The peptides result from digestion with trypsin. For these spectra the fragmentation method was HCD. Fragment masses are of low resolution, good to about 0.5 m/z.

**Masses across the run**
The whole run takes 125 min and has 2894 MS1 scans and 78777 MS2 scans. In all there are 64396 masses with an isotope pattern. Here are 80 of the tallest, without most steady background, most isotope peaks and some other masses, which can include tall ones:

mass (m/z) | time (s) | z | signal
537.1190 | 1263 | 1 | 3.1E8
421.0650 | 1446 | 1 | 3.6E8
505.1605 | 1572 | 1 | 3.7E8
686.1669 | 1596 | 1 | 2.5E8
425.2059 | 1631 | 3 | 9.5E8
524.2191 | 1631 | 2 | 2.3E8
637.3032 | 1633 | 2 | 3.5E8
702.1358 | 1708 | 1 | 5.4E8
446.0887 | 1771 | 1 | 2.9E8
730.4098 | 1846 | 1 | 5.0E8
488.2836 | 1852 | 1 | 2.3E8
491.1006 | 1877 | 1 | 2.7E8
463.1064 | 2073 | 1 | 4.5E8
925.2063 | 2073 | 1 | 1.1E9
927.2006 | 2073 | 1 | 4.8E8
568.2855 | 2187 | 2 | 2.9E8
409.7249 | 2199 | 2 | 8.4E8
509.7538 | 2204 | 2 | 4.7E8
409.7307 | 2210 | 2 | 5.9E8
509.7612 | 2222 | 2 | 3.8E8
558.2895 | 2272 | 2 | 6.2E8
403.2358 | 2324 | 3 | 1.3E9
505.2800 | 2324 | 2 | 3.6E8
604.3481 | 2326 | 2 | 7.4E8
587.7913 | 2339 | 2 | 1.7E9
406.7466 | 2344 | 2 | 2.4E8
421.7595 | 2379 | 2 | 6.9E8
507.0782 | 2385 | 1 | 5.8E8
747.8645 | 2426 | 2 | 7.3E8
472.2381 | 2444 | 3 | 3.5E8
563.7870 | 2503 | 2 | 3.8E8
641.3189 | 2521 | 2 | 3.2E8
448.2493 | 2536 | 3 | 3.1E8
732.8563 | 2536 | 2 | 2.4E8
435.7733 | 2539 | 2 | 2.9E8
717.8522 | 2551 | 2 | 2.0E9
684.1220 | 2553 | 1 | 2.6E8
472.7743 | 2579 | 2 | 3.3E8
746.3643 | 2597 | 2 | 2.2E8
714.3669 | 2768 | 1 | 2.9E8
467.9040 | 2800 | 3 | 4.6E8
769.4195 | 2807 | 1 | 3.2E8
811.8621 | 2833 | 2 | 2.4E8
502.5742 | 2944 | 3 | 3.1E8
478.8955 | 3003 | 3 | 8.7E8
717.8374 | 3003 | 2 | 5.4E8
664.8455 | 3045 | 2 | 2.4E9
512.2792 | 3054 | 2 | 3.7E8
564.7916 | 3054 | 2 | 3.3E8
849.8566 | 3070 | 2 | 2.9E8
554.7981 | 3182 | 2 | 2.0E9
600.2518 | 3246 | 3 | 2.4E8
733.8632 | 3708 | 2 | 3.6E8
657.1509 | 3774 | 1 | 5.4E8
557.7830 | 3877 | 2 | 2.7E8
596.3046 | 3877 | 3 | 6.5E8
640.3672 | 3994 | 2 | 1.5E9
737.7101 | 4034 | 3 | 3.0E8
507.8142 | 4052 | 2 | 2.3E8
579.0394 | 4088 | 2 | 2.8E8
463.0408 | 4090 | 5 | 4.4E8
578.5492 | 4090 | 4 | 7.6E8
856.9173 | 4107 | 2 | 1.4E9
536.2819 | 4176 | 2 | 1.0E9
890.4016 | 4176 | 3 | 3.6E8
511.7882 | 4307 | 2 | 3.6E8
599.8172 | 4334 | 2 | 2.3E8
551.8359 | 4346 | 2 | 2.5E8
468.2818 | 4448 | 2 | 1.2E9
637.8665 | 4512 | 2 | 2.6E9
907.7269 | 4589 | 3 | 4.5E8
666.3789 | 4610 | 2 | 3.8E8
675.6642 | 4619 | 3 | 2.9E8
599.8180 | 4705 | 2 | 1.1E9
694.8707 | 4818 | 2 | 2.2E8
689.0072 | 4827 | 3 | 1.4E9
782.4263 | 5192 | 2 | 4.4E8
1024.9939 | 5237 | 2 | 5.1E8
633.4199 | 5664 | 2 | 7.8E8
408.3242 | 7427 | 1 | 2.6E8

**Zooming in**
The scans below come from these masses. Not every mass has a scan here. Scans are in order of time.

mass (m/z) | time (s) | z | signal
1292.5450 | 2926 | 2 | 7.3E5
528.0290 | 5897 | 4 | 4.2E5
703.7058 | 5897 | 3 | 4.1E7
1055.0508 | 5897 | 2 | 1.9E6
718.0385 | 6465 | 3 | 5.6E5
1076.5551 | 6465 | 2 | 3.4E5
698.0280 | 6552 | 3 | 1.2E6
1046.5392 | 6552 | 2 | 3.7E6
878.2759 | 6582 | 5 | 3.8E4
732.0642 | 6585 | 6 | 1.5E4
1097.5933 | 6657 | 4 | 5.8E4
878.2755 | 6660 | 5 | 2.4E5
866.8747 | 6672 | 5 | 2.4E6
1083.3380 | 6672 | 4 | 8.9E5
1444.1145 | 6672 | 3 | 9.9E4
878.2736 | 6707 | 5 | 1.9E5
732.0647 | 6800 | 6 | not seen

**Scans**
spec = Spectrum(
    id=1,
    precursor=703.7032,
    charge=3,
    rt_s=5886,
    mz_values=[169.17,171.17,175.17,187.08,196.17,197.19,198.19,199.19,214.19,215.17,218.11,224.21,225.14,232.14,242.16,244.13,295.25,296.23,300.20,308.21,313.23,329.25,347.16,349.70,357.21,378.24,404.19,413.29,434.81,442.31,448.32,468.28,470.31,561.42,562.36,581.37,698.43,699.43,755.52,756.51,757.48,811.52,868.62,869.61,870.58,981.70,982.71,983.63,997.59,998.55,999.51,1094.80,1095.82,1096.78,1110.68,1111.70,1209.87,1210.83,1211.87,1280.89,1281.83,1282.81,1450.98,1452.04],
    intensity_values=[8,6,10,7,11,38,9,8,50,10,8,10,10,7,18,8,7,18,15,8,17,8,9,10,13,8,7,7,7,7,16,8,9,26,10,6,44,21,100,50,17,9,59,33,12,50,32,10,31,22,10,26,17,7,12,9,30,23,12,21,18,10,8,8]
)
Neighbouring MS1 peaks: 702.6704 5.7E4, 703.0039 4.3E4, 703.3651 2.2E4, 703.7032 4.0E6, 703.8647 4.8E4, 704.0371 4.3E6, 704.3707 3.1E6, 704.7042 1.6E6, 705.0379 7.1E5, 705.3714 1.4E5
Interpreted peaks: y1 +R = 175.17; y3 +C[Carbamidomethyl]I = 448.32; y4 +L = 561.42; y5 +H = 698.43; y6 +G = 755.52; y6++ = 378.24; y7 +I = 868.62; y7++ = 434.81; y8 +I = 981.70; y9 +L = 1094.80; y10 +D = 1209.87; y10+++ = 404.19; y11 +A = 1280.89; y13 +GL = 1450.98; b2 +QL = 242.16; b3 +A = 313.23; b2-H2O = 224.21; b3-H2O = 295.25; b3-NH3 = 296.23; b8-H2O = 811.52; b10-H2O = 997.59; b11-H2O = 1110.68; a2 = 214.19; y4 isotope = 562.36; y6 isotope = 756.51; y7 isotope = 869.61; y8 isotope = 982.71; b10-H2O isotope = 998.55; y9 isotope = 1095.82; b11-H2O isotope = 1111.70; y10 isotope = 1210.83; y11 isotope = 1281.83; y13 isotope = 1452.04
Interpretation: QLAC[Carbamidomethyl]GEGLADLIIGHLC[Carbamidomethyl]IR
Match confidence: 99%

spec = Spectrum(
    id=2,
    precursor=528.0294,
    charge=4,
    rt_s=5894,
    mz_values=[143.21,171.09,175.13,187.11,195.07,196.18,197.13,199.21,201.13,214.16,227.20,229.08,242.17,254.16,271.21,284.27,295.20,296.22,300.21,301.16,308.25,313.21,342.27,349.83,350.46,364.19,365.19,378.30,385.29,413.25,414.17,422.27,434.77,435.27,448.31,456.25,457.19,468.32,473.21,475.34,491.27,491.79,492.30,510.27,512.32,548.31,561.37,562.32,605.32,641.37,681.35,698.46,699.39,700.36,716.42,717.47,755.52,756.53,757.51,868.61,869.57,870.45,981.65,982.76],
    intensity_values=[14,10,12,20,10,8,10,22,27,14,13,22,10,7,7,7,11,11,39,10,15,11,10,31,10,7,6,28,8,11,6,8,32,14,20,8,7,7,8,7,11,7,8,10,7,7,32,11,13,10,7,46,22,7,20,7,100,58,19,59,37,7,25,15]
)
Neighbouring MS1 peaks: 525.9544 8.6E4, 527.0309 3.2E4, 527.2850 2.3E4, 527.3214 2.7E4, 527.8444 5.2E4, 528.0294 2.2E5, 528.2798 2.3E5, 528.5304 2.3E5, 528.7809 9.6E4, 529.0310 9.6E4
The same neutral mass as scan 1, at another charge and at about the same time. Recurring here: that scan's y3, y4, y5, y6, y6++, y7, y7++ and y8.
Interpreted peaks: y1 +R = 175.13; y3 +C[Carbamidomethyl]I = 448.31; y4 +L = 561.37; y5 +H = 698.46; y5++ = 349.83; y6 +G = 755.52; y6++ = 378.30; y7 +I = 868.61; y7++ = 434.77; y8 +I = 981.65; y10++ +DL = 605.32; b2 +QL = 242.17; b3 +A = 313.21; b4 +C[Carbamidomethyl] = 473.21; b7 +GEG = 716.42; y2-NH3 = 271.21; y5-NH3 = 681.35; b3-H2O = 295.20; b3-NH3 = 296.22; b4-NH3 = 456.25; b5-H2O = 512.32; a2 = 214.16; y4 isotope = 562.32; b7 isotope = 717.47; y6 isotope = 756.53; y7 isotope = 869.57; y8 isotope = 982.76
Interpretation: QLAC[Carbamidomethyl]GEGLADLIIGHLC[Carbamidomethyl]IR
Match confidence: 99%

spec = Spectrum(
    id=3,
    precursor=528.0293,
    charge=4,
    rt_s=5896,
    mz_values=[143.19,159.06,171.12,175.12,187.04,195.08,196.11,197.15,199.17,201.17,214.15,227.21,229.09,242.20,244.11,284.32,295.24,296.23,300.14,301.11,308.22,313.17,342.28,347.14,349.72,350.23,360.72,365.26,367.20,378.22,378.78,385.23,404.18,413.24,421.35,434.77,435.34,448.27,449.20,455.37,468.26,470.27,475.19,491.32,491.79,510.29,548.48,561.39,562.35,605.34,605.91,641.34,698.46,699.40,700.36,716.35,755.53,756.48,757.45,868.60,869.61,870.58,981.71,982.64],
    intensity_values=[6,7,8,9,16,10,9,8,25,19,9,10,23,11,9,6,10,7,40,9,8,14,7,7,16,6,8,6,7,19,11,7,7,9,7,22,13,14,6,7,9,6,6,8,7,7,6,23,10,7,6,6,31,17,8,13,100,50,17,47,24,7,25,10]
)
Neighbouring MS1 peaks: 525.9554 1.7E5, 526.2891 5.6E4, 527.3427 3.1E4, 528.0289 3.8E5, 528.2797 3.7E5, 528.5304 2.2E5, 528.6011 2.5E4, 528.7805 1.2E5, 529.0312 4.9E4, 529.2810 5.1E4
Same neutral mass as scan 1, in a different charge state and at about the same time. The peaks in common include that scan's y3, y4, y5, y6, y6++, y7, y7++ and y8.
Interpreted peaks: y1 +R = 175.12; y3 +C[Carbamidomethyl]I = 448.27; y4 +L = 561.39; y5 +H = 698.46; y6 +G = 755.53; y6++ = 378.22; y7 +I = 868.60; y7++ = 434.77; y8 +I = 981.71; y8++ = 491.32; y10++ +DL = 605.34; b2 +QL = 242.20; b3 +A = 313.17; b7 = 716.35; b3-H2O = 295.24; b4-H2O = 455.37; b6-H2O = 641.34; a2 = 214.15; y3 isotope = 449.20; y4 isotope = 562.35; y5 isotope = 699.40; y6 isotope = 756.48; y7 isotope = 869.61; y8 isotope = 982.64
Interpretation: QLAC[Carbamidomethyl]GEGLADLIIGHLC[Carbamidomethyl]IR
Match confidence: 99%

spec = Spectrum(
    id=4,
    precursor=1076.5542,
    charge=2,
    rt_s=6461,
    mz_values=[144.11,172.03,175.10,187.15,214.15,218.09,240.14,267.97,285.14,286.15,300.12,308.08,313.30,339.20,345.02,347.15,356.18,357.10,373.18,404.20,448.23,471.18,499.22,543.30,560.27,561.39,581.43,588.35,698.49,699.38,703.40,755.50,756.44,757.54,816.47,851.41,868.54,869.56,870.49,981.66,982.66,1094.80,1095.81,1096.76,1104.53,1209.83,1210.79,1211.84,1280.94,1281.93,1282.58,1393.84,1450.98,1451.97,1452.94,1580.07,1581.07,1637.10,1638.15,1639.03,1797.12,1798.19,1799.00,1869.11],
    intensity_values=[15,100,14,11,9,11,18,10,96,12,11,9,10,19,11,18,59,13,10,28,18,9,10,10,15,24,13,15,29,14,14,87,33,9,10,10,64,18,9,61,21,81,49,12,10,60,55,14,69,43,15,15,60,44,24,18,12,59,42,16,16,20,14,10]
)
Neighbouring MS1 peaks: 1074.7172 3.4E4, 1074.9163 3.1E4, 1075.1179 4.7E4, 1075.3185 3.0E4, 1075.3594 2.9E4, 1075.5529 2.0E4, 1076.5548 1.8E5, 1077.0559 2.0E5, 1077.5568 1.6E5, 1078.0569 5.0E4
Relative to scan 2, this peptide measures about 43.01 Da heavier. Shared peaks include scan 2's y1, y3, y4, y5, y6, y7 and y8. Moved by the same mass: that scan's b2 to 285.14, b3 to 356.18.
Interpreted peaks: y1 +R = 175.10; y3 +C[Carbamidomethyl]I = 448.23; y4 +L = 561.39; y5 +H = 698.49; y6 +G = 755.50; y7 +I = 868.54; y8 +I = 981.66; y9 +L = 1094.80; y10 +D = 1209.83; y11 +A = 1280.94; y12 +L = 1393.84; y13 +G = 1450.98; y14 +E = 1580.07; y15 +G = 1637.10; y16 +C[Carbamidomethyl] = 1797.12; b1 +[Carbamyl]-Q = 172.03; b2 +L = 285.14; b3 +A = 356.18; y4-H2O = 543.30; y7-NH3 = 851.41; b3-NH3 = 339.20; b4-NH3 = 499.22; a1 = 144.11; b3 isotope = 357.10; y5 isotope = 699.38; y6 isotope = 756.44; y7 isotope = 869.56; y8 isotope = 982.66; y9 isotope = 1095.81; y10 isotope = 1210.79; y11 isotope = 1281.93; y13 isotope = 1451.97; y14 isotope = 1581.07; y15 isotope = 1638.15; y16 isotope = 1798.19
Interpretation: [Carbamyl]-QLAC[Carbamidomethyl]GEGLADLIIGHLC[Carbamidomethyl]IR
Match confidence: 90%

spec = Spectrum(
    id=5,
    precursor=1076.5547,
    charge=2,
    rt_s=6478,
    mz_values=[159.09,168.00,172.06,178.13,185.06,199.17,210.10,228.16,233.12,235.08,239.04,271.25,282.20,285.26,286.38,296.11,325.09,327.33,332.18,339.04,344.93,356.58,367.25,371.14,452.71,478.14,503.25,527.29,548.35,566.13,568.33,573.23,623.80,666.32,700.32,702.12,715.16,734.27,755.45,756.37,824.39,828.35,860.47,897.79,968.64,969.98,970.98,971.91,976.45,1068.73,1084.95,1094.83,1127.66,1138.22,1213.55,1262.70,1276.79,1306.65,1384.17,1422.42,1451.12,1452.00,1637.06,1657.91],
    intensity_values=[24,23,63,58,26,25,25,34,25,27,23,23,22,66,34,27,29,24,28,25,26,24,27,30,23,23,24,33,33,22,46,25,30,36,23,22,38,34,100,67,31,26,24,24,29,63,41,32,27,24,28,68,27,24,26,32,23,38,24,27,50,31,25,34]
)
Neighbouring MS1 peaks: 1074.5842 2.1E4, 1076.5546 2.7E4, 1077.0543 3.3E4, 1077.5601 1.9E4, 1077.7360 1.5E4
Interpreted peaks: y6 = 755.45; y9 +LII = 1094.83; y13 = 1451.12; y15 +GE = 1637.06; b1 +[Carbamyl]-Q = 172.06; b2 +L = 285.26; b5 +AC[Carbamidomethyl]G = 573.23; y2-NH3 = 271.25; y13 isotope = 1452.00
Interpretation: [Carbamyl]-QLAC[Carbamidomethyl]GEGLADLIIGHLC[Carbamidomethyl]IR
Match confidence: 40%

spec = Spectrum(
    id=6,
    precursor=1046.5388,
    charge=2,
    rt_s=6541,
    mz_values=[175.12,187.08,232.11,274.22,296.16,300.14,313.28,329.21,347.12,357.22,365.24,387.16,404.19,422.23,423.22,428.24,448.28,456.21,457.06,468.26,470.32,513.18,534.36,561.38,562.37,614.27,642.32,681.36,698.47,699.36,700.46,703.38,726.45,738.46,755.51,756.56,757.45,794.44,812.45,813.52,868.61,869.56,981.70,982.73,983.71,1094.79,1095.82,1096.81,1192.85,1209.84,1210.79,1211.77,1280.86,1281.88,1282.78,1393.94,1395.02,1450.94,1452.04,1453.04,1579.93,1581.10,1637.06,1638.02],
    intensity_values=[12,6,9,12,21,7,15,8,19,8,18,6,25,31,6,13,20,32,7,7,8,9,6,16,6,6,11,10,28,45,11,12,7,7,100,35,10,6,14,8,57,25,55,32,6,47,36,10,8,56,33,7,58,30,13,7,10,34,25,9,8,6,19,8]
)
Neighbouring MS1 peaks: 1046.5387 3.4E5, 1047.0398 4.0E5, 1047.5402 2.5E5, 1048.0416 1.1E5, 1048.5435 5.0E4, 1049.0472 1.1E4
Compared with scan 1, the neutral mass is about 17.02 Da lighter. Shared peaks include scan 1's y5, y6, y7, y8, y9, y10, y11 and y13. Moved by the same mass: that scan's b3 to 296.16.
Interpreted peaks: y1 +R = 175.12; y3 +C[Carbamidomethyl]I = 448.28; y4 +L = 561.38; y5 +H = 698.47; y6 +G = 755.51; y7 +I = 868.61; y8 +I = 981.70; y9 +L = 1094.79; y10 +D = 1209.84; y11 +A = 1280.86; y12 +L = 1393.94; y13 +G = 1450.94; y14 +E = 1579.93; y15 +G = 1637.06; b3 +[Gln->pyro-Glu]-QLA = 296.16; b4 +C[Carbamidomethyl] = 456.21; b5 +G = 513.18; b6 +E = 642.32; b7 +G = 699.36; b8 +L = 812.45; y6-NH3 = 738.46; y10-NH3 = 1192.85; b7-H2O = 681.36; b8-H2O = 794.44; a4 = 428.24; a6 = 614.27; b4 isotope = 457.06; y4 isotope = 562.37; b7 isotope = 700.46; y6 isotope = 756.56; b8 isotope = 813.52; y7 isotope = 869.56; y8 isotope = 982.73; y9 isotope = 1095.82; y10 isotope = 1210.79; y11 isotope = 1281.88; y13 isotope = 1452.04; y14 isotope = 1581.10; y15 isotope = 1638.02
Interpretation: [Gln->pyro-Glu]-QLAC[Carbamidomethyl]GEGLADLIIGHLC[Carbamidomethyl]IR
Match confidence: 99%

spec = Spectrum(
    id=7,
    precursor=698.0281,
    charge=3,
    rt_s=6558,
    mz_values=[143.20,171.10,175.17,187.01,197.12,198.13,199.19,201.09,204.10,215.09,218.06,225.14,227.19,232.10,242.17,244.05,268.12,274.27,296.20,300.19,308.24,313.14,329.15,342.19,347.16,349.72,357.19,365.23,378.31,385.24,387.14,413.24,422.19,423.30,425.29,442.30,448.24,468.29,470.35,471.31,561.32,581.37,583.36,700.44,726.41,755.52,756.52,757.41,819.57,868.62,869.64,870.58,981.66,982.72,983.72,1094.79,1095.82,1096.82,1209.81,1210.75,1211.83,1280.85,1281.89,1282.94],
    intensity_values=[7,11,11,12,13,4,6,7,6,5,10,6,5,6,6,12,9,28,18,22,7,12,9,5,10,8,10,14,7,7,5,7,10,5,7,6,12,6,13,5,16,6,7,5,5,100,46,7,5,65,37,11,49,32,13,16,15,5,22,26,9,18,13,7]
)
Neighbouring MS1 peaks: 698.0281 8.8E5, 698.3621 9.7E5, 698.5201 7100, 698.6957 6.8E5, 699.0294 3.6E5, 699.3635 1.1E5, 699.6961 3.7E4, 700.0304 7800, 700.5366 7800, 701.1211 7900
The same neutral mass as scan 6, at another charge and at about the same time. Recurring here: that scan's y3, y4, y6, y7, y8, y9, y10 and y11.
Interpreted peaks: y1 +R = 175.17; y3 +C[Carbamidomethyl]I = 448.24; y4 +L = 561.32; y6 +GH = 755.52; y6++ = 378.31; y7 +I = 868.62; y8 +I = 981.66; y9 +L = 1094.79; y10 +D = 1209.81; y11 +A = 1280.85; b2 +[Gln->pyro-Glu]-QL = 225.14; b3 +A = 296.20; b9++ = 442.30; y6 isotope = 756.52; y7 isotope = 869.64; y8 isotope = 982.72; y11 isotope = 1281.89
Interpretation: [Gln->pyro-Glu]-QLAC[Carbamidomethyl]GEGLADLIIGHLC[Carbamidomethyl]IR
Match confidence: 99%

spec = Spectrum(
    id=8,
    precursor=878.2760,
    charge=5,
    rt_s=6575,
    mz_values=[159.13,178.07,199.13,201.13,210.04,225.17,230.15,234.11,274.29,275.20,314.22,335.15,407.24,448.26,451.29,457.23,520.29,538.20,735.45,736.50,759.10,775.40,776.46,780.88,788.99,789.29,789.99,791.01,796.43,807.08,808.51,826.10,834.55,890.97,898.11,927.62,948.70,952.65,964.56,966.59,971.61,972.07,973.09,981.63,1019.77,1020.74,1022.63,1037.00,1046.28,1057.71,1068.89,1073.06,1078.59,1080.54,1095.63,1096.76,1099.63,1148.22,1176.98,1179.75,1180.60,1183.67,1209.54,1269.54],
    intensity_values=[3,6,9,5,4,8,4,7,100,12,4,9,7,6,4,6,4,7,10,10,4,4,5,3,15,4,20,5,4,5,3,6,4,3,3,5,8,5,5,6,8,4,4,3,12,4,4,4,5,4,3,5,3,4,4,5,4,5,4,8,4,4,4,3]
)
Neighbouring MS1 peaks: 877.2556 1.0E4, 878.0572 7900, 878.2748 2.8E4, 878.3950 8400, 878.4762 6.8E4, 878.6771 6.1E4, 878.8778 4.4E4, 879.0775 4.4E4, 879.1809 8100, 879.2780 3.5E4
Interpreted peaks: no ion series assigned
Interpretation: unassigned

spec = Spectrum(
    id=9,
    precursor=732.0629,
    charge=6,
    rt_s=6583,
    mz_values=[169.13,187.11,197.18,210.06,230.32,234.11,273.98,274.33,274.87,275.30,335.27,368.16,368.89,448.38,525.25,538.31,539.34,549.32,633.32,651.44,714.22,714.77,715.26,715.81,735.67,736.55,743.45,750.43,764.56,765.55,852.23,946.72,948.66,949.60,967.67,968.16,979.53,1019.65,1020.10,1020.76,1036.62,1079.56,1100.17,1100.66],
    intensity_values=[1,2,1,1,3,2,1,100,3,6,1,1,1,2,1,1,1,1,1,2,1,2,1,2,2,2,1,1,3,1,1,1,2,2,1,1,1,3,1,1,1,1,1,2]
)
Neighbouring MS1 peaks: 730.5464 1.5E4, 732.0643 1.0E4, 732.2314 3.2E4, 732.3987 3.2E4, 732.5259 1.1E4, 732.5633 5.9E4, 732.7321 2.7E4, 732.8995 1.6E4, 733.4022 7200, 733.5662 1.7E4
Interpreted peaks: y5++ = 274.33; y10 = 1019.65; b7 = 764.56; a7 = 736.55; b7 isotope = 765.55
Interpretation: LLSHSLLVTLAC[Carbamidomethyl]HLPNDFTPAVH[Carbamidomethyl]ASLDKFLANVSTVLTSK
Match confidence: 20%
Alternatives: LLSHSLLVTLAC[Carbamidomethyl]H[Carbamidomethyl]LPNDFTPAVHASLDKFLANVSTVLTSK, probability 10%
The doubt is over which residue is modified.

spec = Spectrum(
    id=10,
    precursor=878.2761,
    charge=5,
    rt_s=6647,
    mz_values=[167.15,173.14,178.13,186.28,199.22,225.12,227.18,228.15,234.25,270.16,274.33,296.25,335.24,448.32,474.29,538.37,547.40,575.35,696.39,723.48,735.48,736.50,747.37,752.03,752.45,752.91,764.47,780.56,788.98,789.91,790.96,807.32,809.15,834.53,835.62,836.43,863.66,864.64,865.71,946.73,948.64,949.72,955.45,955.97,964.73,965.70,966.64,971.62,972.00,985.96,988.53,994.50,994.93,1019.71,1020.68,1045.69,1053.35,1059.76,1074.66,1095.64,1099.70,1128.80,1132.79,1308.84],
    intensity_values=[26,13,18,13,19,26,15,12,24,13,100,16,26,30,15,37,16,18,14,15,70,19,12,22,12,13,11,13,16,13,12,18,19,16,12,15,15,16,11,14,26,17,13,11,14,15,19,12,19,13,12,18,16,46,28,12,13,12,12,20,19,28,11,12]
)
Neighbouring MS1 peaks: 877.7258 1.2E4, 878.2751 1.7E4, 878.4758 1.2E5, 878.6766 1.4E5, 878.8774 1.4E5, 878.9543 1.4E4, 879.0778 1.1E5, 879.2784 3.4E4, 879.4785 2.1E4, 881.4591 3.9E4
Interpreted peaks: y2 +SK = 234.25; y3 +T = 335.24; y4 +L = 448.32; y5 +V = 547.40; y5++ = 274.33; y7 +ST = 735.48; y8 +V = 834.53; y9 +N = 948.64; y10 +A = 1019.71; y11 +L = 1132.79; y21++ = 1099.70; b2 +LL = 227.18; b5 +SHS = 538.37; b7 +LL = 764.47; b8 +V = 863.66; b9 +T = 964.73; b12 +LAC[Carbamidomethyl] = 1308.84; b13++ +H[Carbamidomethyl] = 752.03; b17++ = 971.62; b19++ +FT = 1095.64; b3-H2O = 296.25; b9-H2O = 946.73; b10-H2O = 1059.76; a2 = 199.22; y7 isotope = 736.50; y9 isotope = 949.72; y10 isotope = 1020.68
Interpretation: LLSHSLLVTLAC[Carbamidomethyl]H[Carbamidomethyl]LPNDFTPAVHASLDKFLANVSTVLTSK
Match confidence: 55%
Alternatives: LLSHSLLVTLAC[Carbamidomethyl]HLPND[Carbamidomethyl]FTPAVHASLDKFLANVSTVLTSK, probability 15%
The doubt is over which residue is modified.

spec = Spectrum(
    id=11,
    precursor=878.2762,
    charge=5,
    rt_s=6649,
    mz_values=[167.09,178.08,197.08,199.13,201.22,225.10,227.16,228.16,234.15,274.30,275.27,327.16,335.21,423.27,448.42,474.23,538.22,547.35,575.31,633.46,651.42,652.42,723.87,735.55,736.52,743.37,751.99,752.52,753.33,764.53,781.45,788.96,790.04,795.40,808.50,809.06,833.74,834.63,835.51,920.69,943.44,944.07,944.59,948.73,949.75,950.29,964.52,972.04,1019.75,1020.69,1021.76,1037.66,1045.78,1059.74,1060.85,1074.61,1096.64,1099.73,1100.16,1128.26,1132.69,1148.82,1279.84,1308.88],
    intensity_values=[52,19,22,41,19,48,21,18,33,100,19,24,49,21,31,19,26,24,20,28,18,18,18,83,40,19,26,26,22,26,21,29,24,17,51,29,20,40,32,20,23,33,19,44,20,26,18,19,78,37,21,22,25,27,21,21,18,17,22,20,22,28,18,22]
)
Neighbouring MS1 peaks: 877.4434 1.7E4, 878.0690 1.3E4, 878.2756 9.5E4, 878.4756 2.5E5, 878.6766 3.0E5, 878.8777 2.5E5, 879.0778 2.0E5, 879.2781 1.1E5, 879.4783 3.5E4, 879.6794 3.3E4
Interpreted peaks: y2 +SK = 234.15; y3 +T = 335.21; y4 +L = 448.42; y4++ = 225.10; y5 +V = 547.35; y5++ = 274.30; y7 +ST = 735.55; y8 +V = 834.63; y9 +N = 948.73; y10 +A = 1019.75; y11 +L = 1132.69; y12 +F = 1279.84; y21++ = 1099.73; b2 +LL = 227.16; b5 +SHS = 538.22; b6 +L = 651.42; b7 +L = 764.53; b9 +VT = 964.52; b11 +LA = 1148.82; b11++ = 575.31; b12 +C[Carbamidomethyl] = 1308.88; b13++ +H[Carbamidomethyl] = 751.99; b14++ +L = 808.50; b6-H2O = 633.46; b10-H2O = 1059.74; a2 = 199.13; y7 isotope = 736.52; y9 isotope = 949.75; y10 isotope = 1020.69; b10-H2O isotope = 1060.85
Interpretation: LLSHSLLVTLAC[Carbamidomethyl]H[Carbamidomethyl]LPNDFTPAVHASLDKFLANVSTVLTSK
Match confidence: 65%
Alternatives: LLSHSLLVTLAC[Carbamidomethyl]HLPNDFTPAVH[Carbamidomethyl]ASLDKFLANVSTVLTSK, probability 5%
The doubt is over which residue is modified.

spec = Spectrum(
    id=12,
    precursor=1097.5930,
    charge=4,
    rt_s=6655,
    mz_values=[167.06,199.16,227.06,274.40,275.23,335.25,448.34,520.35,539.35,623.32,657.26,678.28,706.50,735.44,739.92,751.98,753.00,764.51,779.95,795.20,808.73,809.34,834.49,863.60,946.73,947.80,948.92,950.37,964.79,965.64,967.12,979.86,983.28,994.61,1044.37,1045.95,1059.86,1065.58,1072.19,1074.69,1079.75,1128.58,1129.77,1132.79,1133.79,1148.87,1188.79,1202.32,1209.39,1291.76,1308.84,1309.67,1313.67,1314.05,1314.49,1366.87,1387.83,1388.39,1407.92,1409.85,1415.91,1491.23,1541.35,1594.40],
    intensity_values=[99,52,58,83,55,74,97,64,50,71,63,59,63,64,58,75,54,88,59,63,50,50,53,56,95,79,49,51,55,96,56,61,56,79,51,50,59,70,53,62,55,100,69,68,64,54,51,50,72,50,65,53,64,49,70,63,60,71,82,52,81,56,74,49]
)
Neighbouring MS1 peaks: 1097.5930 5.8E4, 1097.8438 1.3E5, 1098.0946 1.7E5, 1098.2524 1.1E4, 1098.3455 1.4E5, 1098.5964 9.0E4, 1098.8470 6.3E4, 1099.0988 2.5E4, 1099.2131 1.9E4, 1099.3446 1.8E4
Interpreted peaks: y3 +TSK = 335.25; y4 +L = 448.34; y5++ +V = 274.40; y7 +ST = 735.44; y8 +V = 834.49; y11 +LAN = 1132.79; y13 +KF = 1407.92; y20++ = 1079.75; y21++ +P = 1128.58; y25++ = 1366.87; b7 = 764.51; b8 +V = 863.60; b10++ +TL = 539.35; b11 +A = 1148.87; b12 +C[Carbamidomethyl] = 1308.84; b14++ +HL = 779.95; b27++ = 1491.23; b5-H2O = 520.35; a2 = 199.16; y18++ or b27+++ = 994.61; b12 isotope = 1309.67
Interpretation: LLSHSLLVTLAC[Carbamidomethyl]HLPNDFTPAVH[Carbamidomethyl]ASLDKFLANVSTVLTSK
Match confidence: 50%
Alternatives: LLSHSLLVTLAC[Carbamidomethyl]HLPNDFTPAVHASLD[Carbamidomethyl]KFLANVSTVLTSK, probability 10%
The doubt is over which residue is modified.

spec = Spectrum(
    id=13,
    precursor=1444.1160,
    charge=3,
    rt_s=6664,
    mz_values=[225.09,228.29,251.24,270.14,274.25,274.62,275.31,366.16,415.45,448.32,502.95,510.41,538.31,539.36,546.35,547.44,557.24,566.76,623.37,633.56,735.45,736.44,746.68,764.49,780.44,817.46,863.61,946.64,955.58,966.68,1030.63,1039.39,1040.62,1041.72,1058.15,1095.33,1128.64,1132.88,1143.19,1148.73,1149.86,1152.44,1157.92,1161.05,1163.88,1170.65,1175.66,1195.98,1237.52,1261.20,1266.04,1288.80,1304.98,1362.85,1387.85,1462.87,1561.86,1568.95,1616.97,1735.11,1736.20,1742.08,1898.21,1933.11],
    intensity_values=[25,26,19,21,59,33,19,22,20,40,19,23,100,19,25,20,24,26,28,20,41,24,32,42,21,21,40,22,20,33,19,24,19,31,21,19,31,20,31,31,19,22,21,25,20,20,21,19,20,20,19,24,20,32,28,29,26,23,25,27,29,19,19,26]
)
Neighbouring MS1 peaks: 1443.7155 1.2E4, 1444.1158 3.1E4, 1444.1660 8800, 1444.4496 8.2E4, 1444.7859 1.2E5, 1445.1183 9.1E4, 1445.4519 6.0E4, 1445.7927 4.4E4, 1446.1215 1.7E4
Interpreted peaks: y4 = 448.32; y5++ +V = 274.25; y7 +ST = 735.45; y11++ = 566.76; b5 = 538.31; b5++ = 270.14; b7 +LL = 764.49; b8 +V = 863.61; b11 +TLA = 1148.73; b14++ +C[Carbamidomethyl]HL = 780.44; b24++ = 1304.98; b31+++ = 1128.64; y8-NH3 = 817.46; b9-H2O = 946.64; b36-H2O++ = 1933.11; a6 = 623.37; y10++ or a5 = 510.41; y7 isotope = 736.44; b11 isotope = 1149.86
Interpretation: LLSHSLLVTLAC[Carbamidomethyl]HLPNDFTPAVHASLDKFLANVSTVLTSK
Match confidence: 90%

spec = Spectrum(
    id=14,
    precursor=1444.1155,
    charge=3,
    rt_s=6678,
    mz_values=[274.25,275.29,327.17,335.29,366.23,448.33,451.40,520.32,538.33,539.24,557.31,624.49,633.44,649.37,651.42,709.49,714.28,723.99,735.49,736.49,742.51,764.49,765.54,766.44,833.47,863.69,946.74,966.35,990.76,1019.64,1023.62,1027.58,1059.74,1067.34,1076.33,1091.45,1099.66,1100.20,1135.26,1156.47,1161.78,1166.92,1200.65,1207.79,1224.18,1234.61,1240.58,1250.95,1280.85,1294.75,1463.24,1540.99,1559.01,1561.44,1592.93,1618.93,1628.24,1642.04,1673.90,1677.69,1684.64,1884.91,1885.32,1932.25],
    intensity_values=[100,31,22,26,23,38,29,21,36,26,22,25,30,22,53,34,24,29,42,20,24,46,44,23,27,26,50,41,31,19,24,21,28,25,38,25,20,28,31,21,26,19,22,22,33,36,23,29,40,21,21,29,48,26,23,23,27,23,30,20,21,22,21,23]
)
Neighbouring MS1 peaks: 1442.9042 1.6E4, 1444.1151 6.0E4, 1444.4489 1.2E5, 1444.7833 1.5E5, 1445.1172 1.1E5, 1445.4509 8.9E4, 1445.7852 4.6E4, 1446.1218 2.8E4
The same precursor as scan 13 and at about the same time. The peaks in common include that scan's b5, b7, b8, y4, y5++ and y7.
Interpreted peaks: y3 +TSK = 335.29; y4 +L = 448.33; y5++ +V = 274.25; y7 +ST = 735.49; y10 +ANV = 1019.64; y18++ = 966.35; y21++ +PAV = 1099.66; b4 = 451.40; b5 +S = 538.33; b6 +L = 651.42; b7 +L = 764.49; b8 +V = 863.69; b14 = 1559.01; b17 +PND = 1884.91; b19++ +FT = 1067.34; b22++ +PAV = 1200.65; b5-H2O = 520.32; b6-H2O = 633.44; b10-H2O = 1059.74; b14-H2O = 1540.99; y7 isotope = 736.49
Interpretation: LLSHSLLVTLAC[Carbamidomethyl]HLPNDFTPAVHASLDKFLANVSTVLTSK
Match confidence: 90%

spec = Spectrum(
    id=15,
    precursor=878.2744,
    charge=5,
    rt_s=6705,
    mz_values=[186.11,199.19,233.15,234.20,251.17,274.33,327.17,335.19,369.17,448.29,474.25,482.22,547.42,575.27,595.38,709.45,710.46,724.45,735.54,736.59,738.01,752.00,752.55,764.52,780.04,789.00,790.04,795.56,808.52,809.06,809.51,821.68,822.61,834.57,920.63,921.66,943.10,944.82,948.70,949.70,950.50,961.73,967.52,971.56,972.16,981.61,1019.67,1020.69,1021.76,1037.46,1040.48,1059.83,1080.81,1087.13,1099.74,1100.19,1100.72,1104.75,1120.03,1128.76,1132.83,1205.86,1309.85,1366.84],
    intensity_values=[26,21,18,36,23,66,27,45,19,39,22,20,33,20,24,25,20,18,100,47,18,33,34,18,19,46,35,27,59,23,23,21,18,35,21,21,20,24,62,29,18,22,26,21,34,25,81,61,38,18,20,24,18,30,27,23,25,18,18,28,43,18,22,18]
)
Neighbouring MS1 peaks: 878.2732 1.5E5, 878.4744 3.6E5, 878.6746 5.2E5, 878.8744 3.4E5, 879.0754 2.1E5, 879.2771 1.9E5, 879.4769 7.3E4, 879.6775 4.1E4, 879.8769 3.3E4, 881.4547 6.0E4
Interpreted peaks: y2 +SK = 234.20; y3 +T = 335.19; y4 +L = 448.29; y5 +V = 547.42; y5++ = 274.33; y7 +ST = 735.54; y8 +V = 834.57; y9 +N = 948.70; y10 +A = 1019.67; y11 +L = 1132.83; y21++ = 1099.74; b5 = 595.38; b7 +LL = 821.68; b8 +V = 920.63; b11 +TLA = 1205.86; b13++ +C[Carbamidomethyl]H = 752.00; b14++ +L = 808.52; b17++ +PND = 971.56; a2 = 199.19; y7 isotope = 736.59; y9 isotope = 949.70; y10 isotope = 1020.69
Interpretation: LLSH[Carbamidomethyl]SLLVTLAC[Carbamidomethyl]HLPNDFTPAVHASLDKFLANVSTVLTSK
Match confidence: 35%

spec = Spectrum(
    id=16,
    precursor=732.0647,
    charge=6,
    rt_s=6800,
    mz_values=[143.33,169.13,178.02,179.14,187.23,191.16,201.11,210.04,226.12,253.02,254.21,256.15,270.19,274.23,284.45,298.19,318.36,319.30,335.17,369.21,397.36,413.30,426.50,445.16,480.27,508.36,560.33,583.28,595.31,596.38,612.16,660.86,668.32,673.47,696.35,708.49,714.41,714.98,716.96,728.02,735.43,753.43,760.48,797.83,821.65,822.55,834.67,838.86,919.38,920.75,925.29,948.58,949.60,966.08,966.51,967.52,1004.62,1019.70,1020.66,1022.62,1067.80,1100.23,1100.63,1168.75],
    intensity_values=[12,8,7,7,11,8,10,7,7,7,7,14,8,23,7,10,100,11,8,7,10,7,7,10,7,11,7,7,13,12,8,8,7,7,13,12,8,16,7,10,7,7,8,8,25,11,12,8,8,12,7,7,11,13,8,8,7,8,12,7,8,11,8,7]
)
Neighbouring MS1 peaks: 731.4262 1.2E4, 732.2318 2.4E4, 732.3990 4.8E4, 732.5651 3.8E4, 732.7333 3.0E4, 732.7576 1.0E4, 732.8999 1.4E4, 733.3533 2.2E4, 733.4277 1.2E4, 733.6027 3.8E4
Interpreted peaks: y3 +TSK = 335.17; y5++ +VL = 274.23; y7 +ST = 735.43; y8 +V = 834.67; y9 +N = 948.58; y10 +A = 1019.70; y18++ = 966.08; b2 +[Carbamidomethyl]-LL = 284.45; b4 +SH = 508.36; b5 +S = 595.31; b5++ = 298.19; b6 +L = 708.49; b7 +L = 821.65; b8 +V = 920.75; y3-NH3 = 318.36; b7 isotope = 822.55
Interpretation: [Carbamidomethyl]-LLSHSLLVTLAC[Carbamidomethyl]HLPNDFTPAVHASLDKFLANVSTVLTSK
Match confidence: 35%

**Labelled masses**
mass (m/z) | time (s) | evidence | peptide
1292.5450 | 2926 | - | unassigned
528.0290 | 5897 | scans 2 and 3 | QLAC[Carbamidomethyl]GEGLADLIIGHLC[Carbamidomethyl]IR
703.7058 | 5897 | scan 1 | QLAC[Carbamidomethyl]GEGLADLIIGHLC[Carbamidomethyl]IR
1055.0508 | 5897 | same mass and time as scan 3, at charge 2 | QLAC[Carbamidomethyl]GEGLADLIIGHLC[Carbamidomethyl]IR
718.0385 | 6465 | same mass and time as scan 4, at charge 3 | [Carbamyl]-QLAC[Carbamidomethyl]GEGLADLIIGHLC[Carbamidomethyl]IR
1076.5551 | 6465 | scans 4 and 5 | [Carbamyl]-QLAC[Carbamidomethyl]GEGLADLIIGHLC[Carbamidomethyl]IR
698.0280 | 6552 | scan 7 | [Gln->pyro-Glu]-QLAC[Carbamidomethyl]GEGLADLIIGHLC[Carbamidomethyl]IR
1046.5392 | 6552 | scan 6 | [Gln->pyro-Glu]-QLAC[Carbamidomethyl]GEGLADLIIGHLC[Carbamidomethyl]IR
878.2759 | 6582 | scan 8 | unassigned
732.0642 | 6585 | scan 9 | LLSHSLLVTLAC[Carbamidomethyl]HLPNDFTPAVH[Carbamidomethyl]ASLDKFLANVSTVLTSK (only a guess)
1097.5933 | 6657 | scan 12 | LLSHSLLVTLAC[Carbamidomethyl]HLPNDFTPAVH[Carbamidomethyl]ASLDKFLANVSTVLTSK (only a guess)
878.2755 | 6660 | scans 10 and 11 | LLSHSLLVTLAC[Carbamidomethyl]H[Carbamidomethyl]LPNDFTPAVHASLDKFLANVSTVLTSK (uncertain)
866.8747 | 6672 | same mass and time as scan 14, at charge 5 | LLSHSLLVTLAC[Carbamidomethyl]HLPNDFTPAVHASLDKFLANVSTVLTSK
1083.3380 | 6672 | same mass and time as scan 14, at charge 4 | LLSHSLLVTLAC[Carbamidomethyl]HLPNDFTPAVHASLDKFLANVSTVLTSK
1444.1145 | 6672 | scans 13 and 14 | LLSHSLLVTLAC[Carbamidomethyl]HLPNDFTPAVHASLDKFLANVSTVLTSK
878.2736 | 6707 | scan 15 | LLSH[Carbamidomethyl]SLLVTLAC[Carbamidomethyl]HLPNDFTPAVHASLDKFLANVSTVLTSK (only a guess)
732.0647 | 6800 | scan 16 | [Carbamidomethyl]-LLSHSLLVTLAC[Carbamidomethyl]HLPNDFTPAVHASLDKFLANVSTVLTSK (only a guess)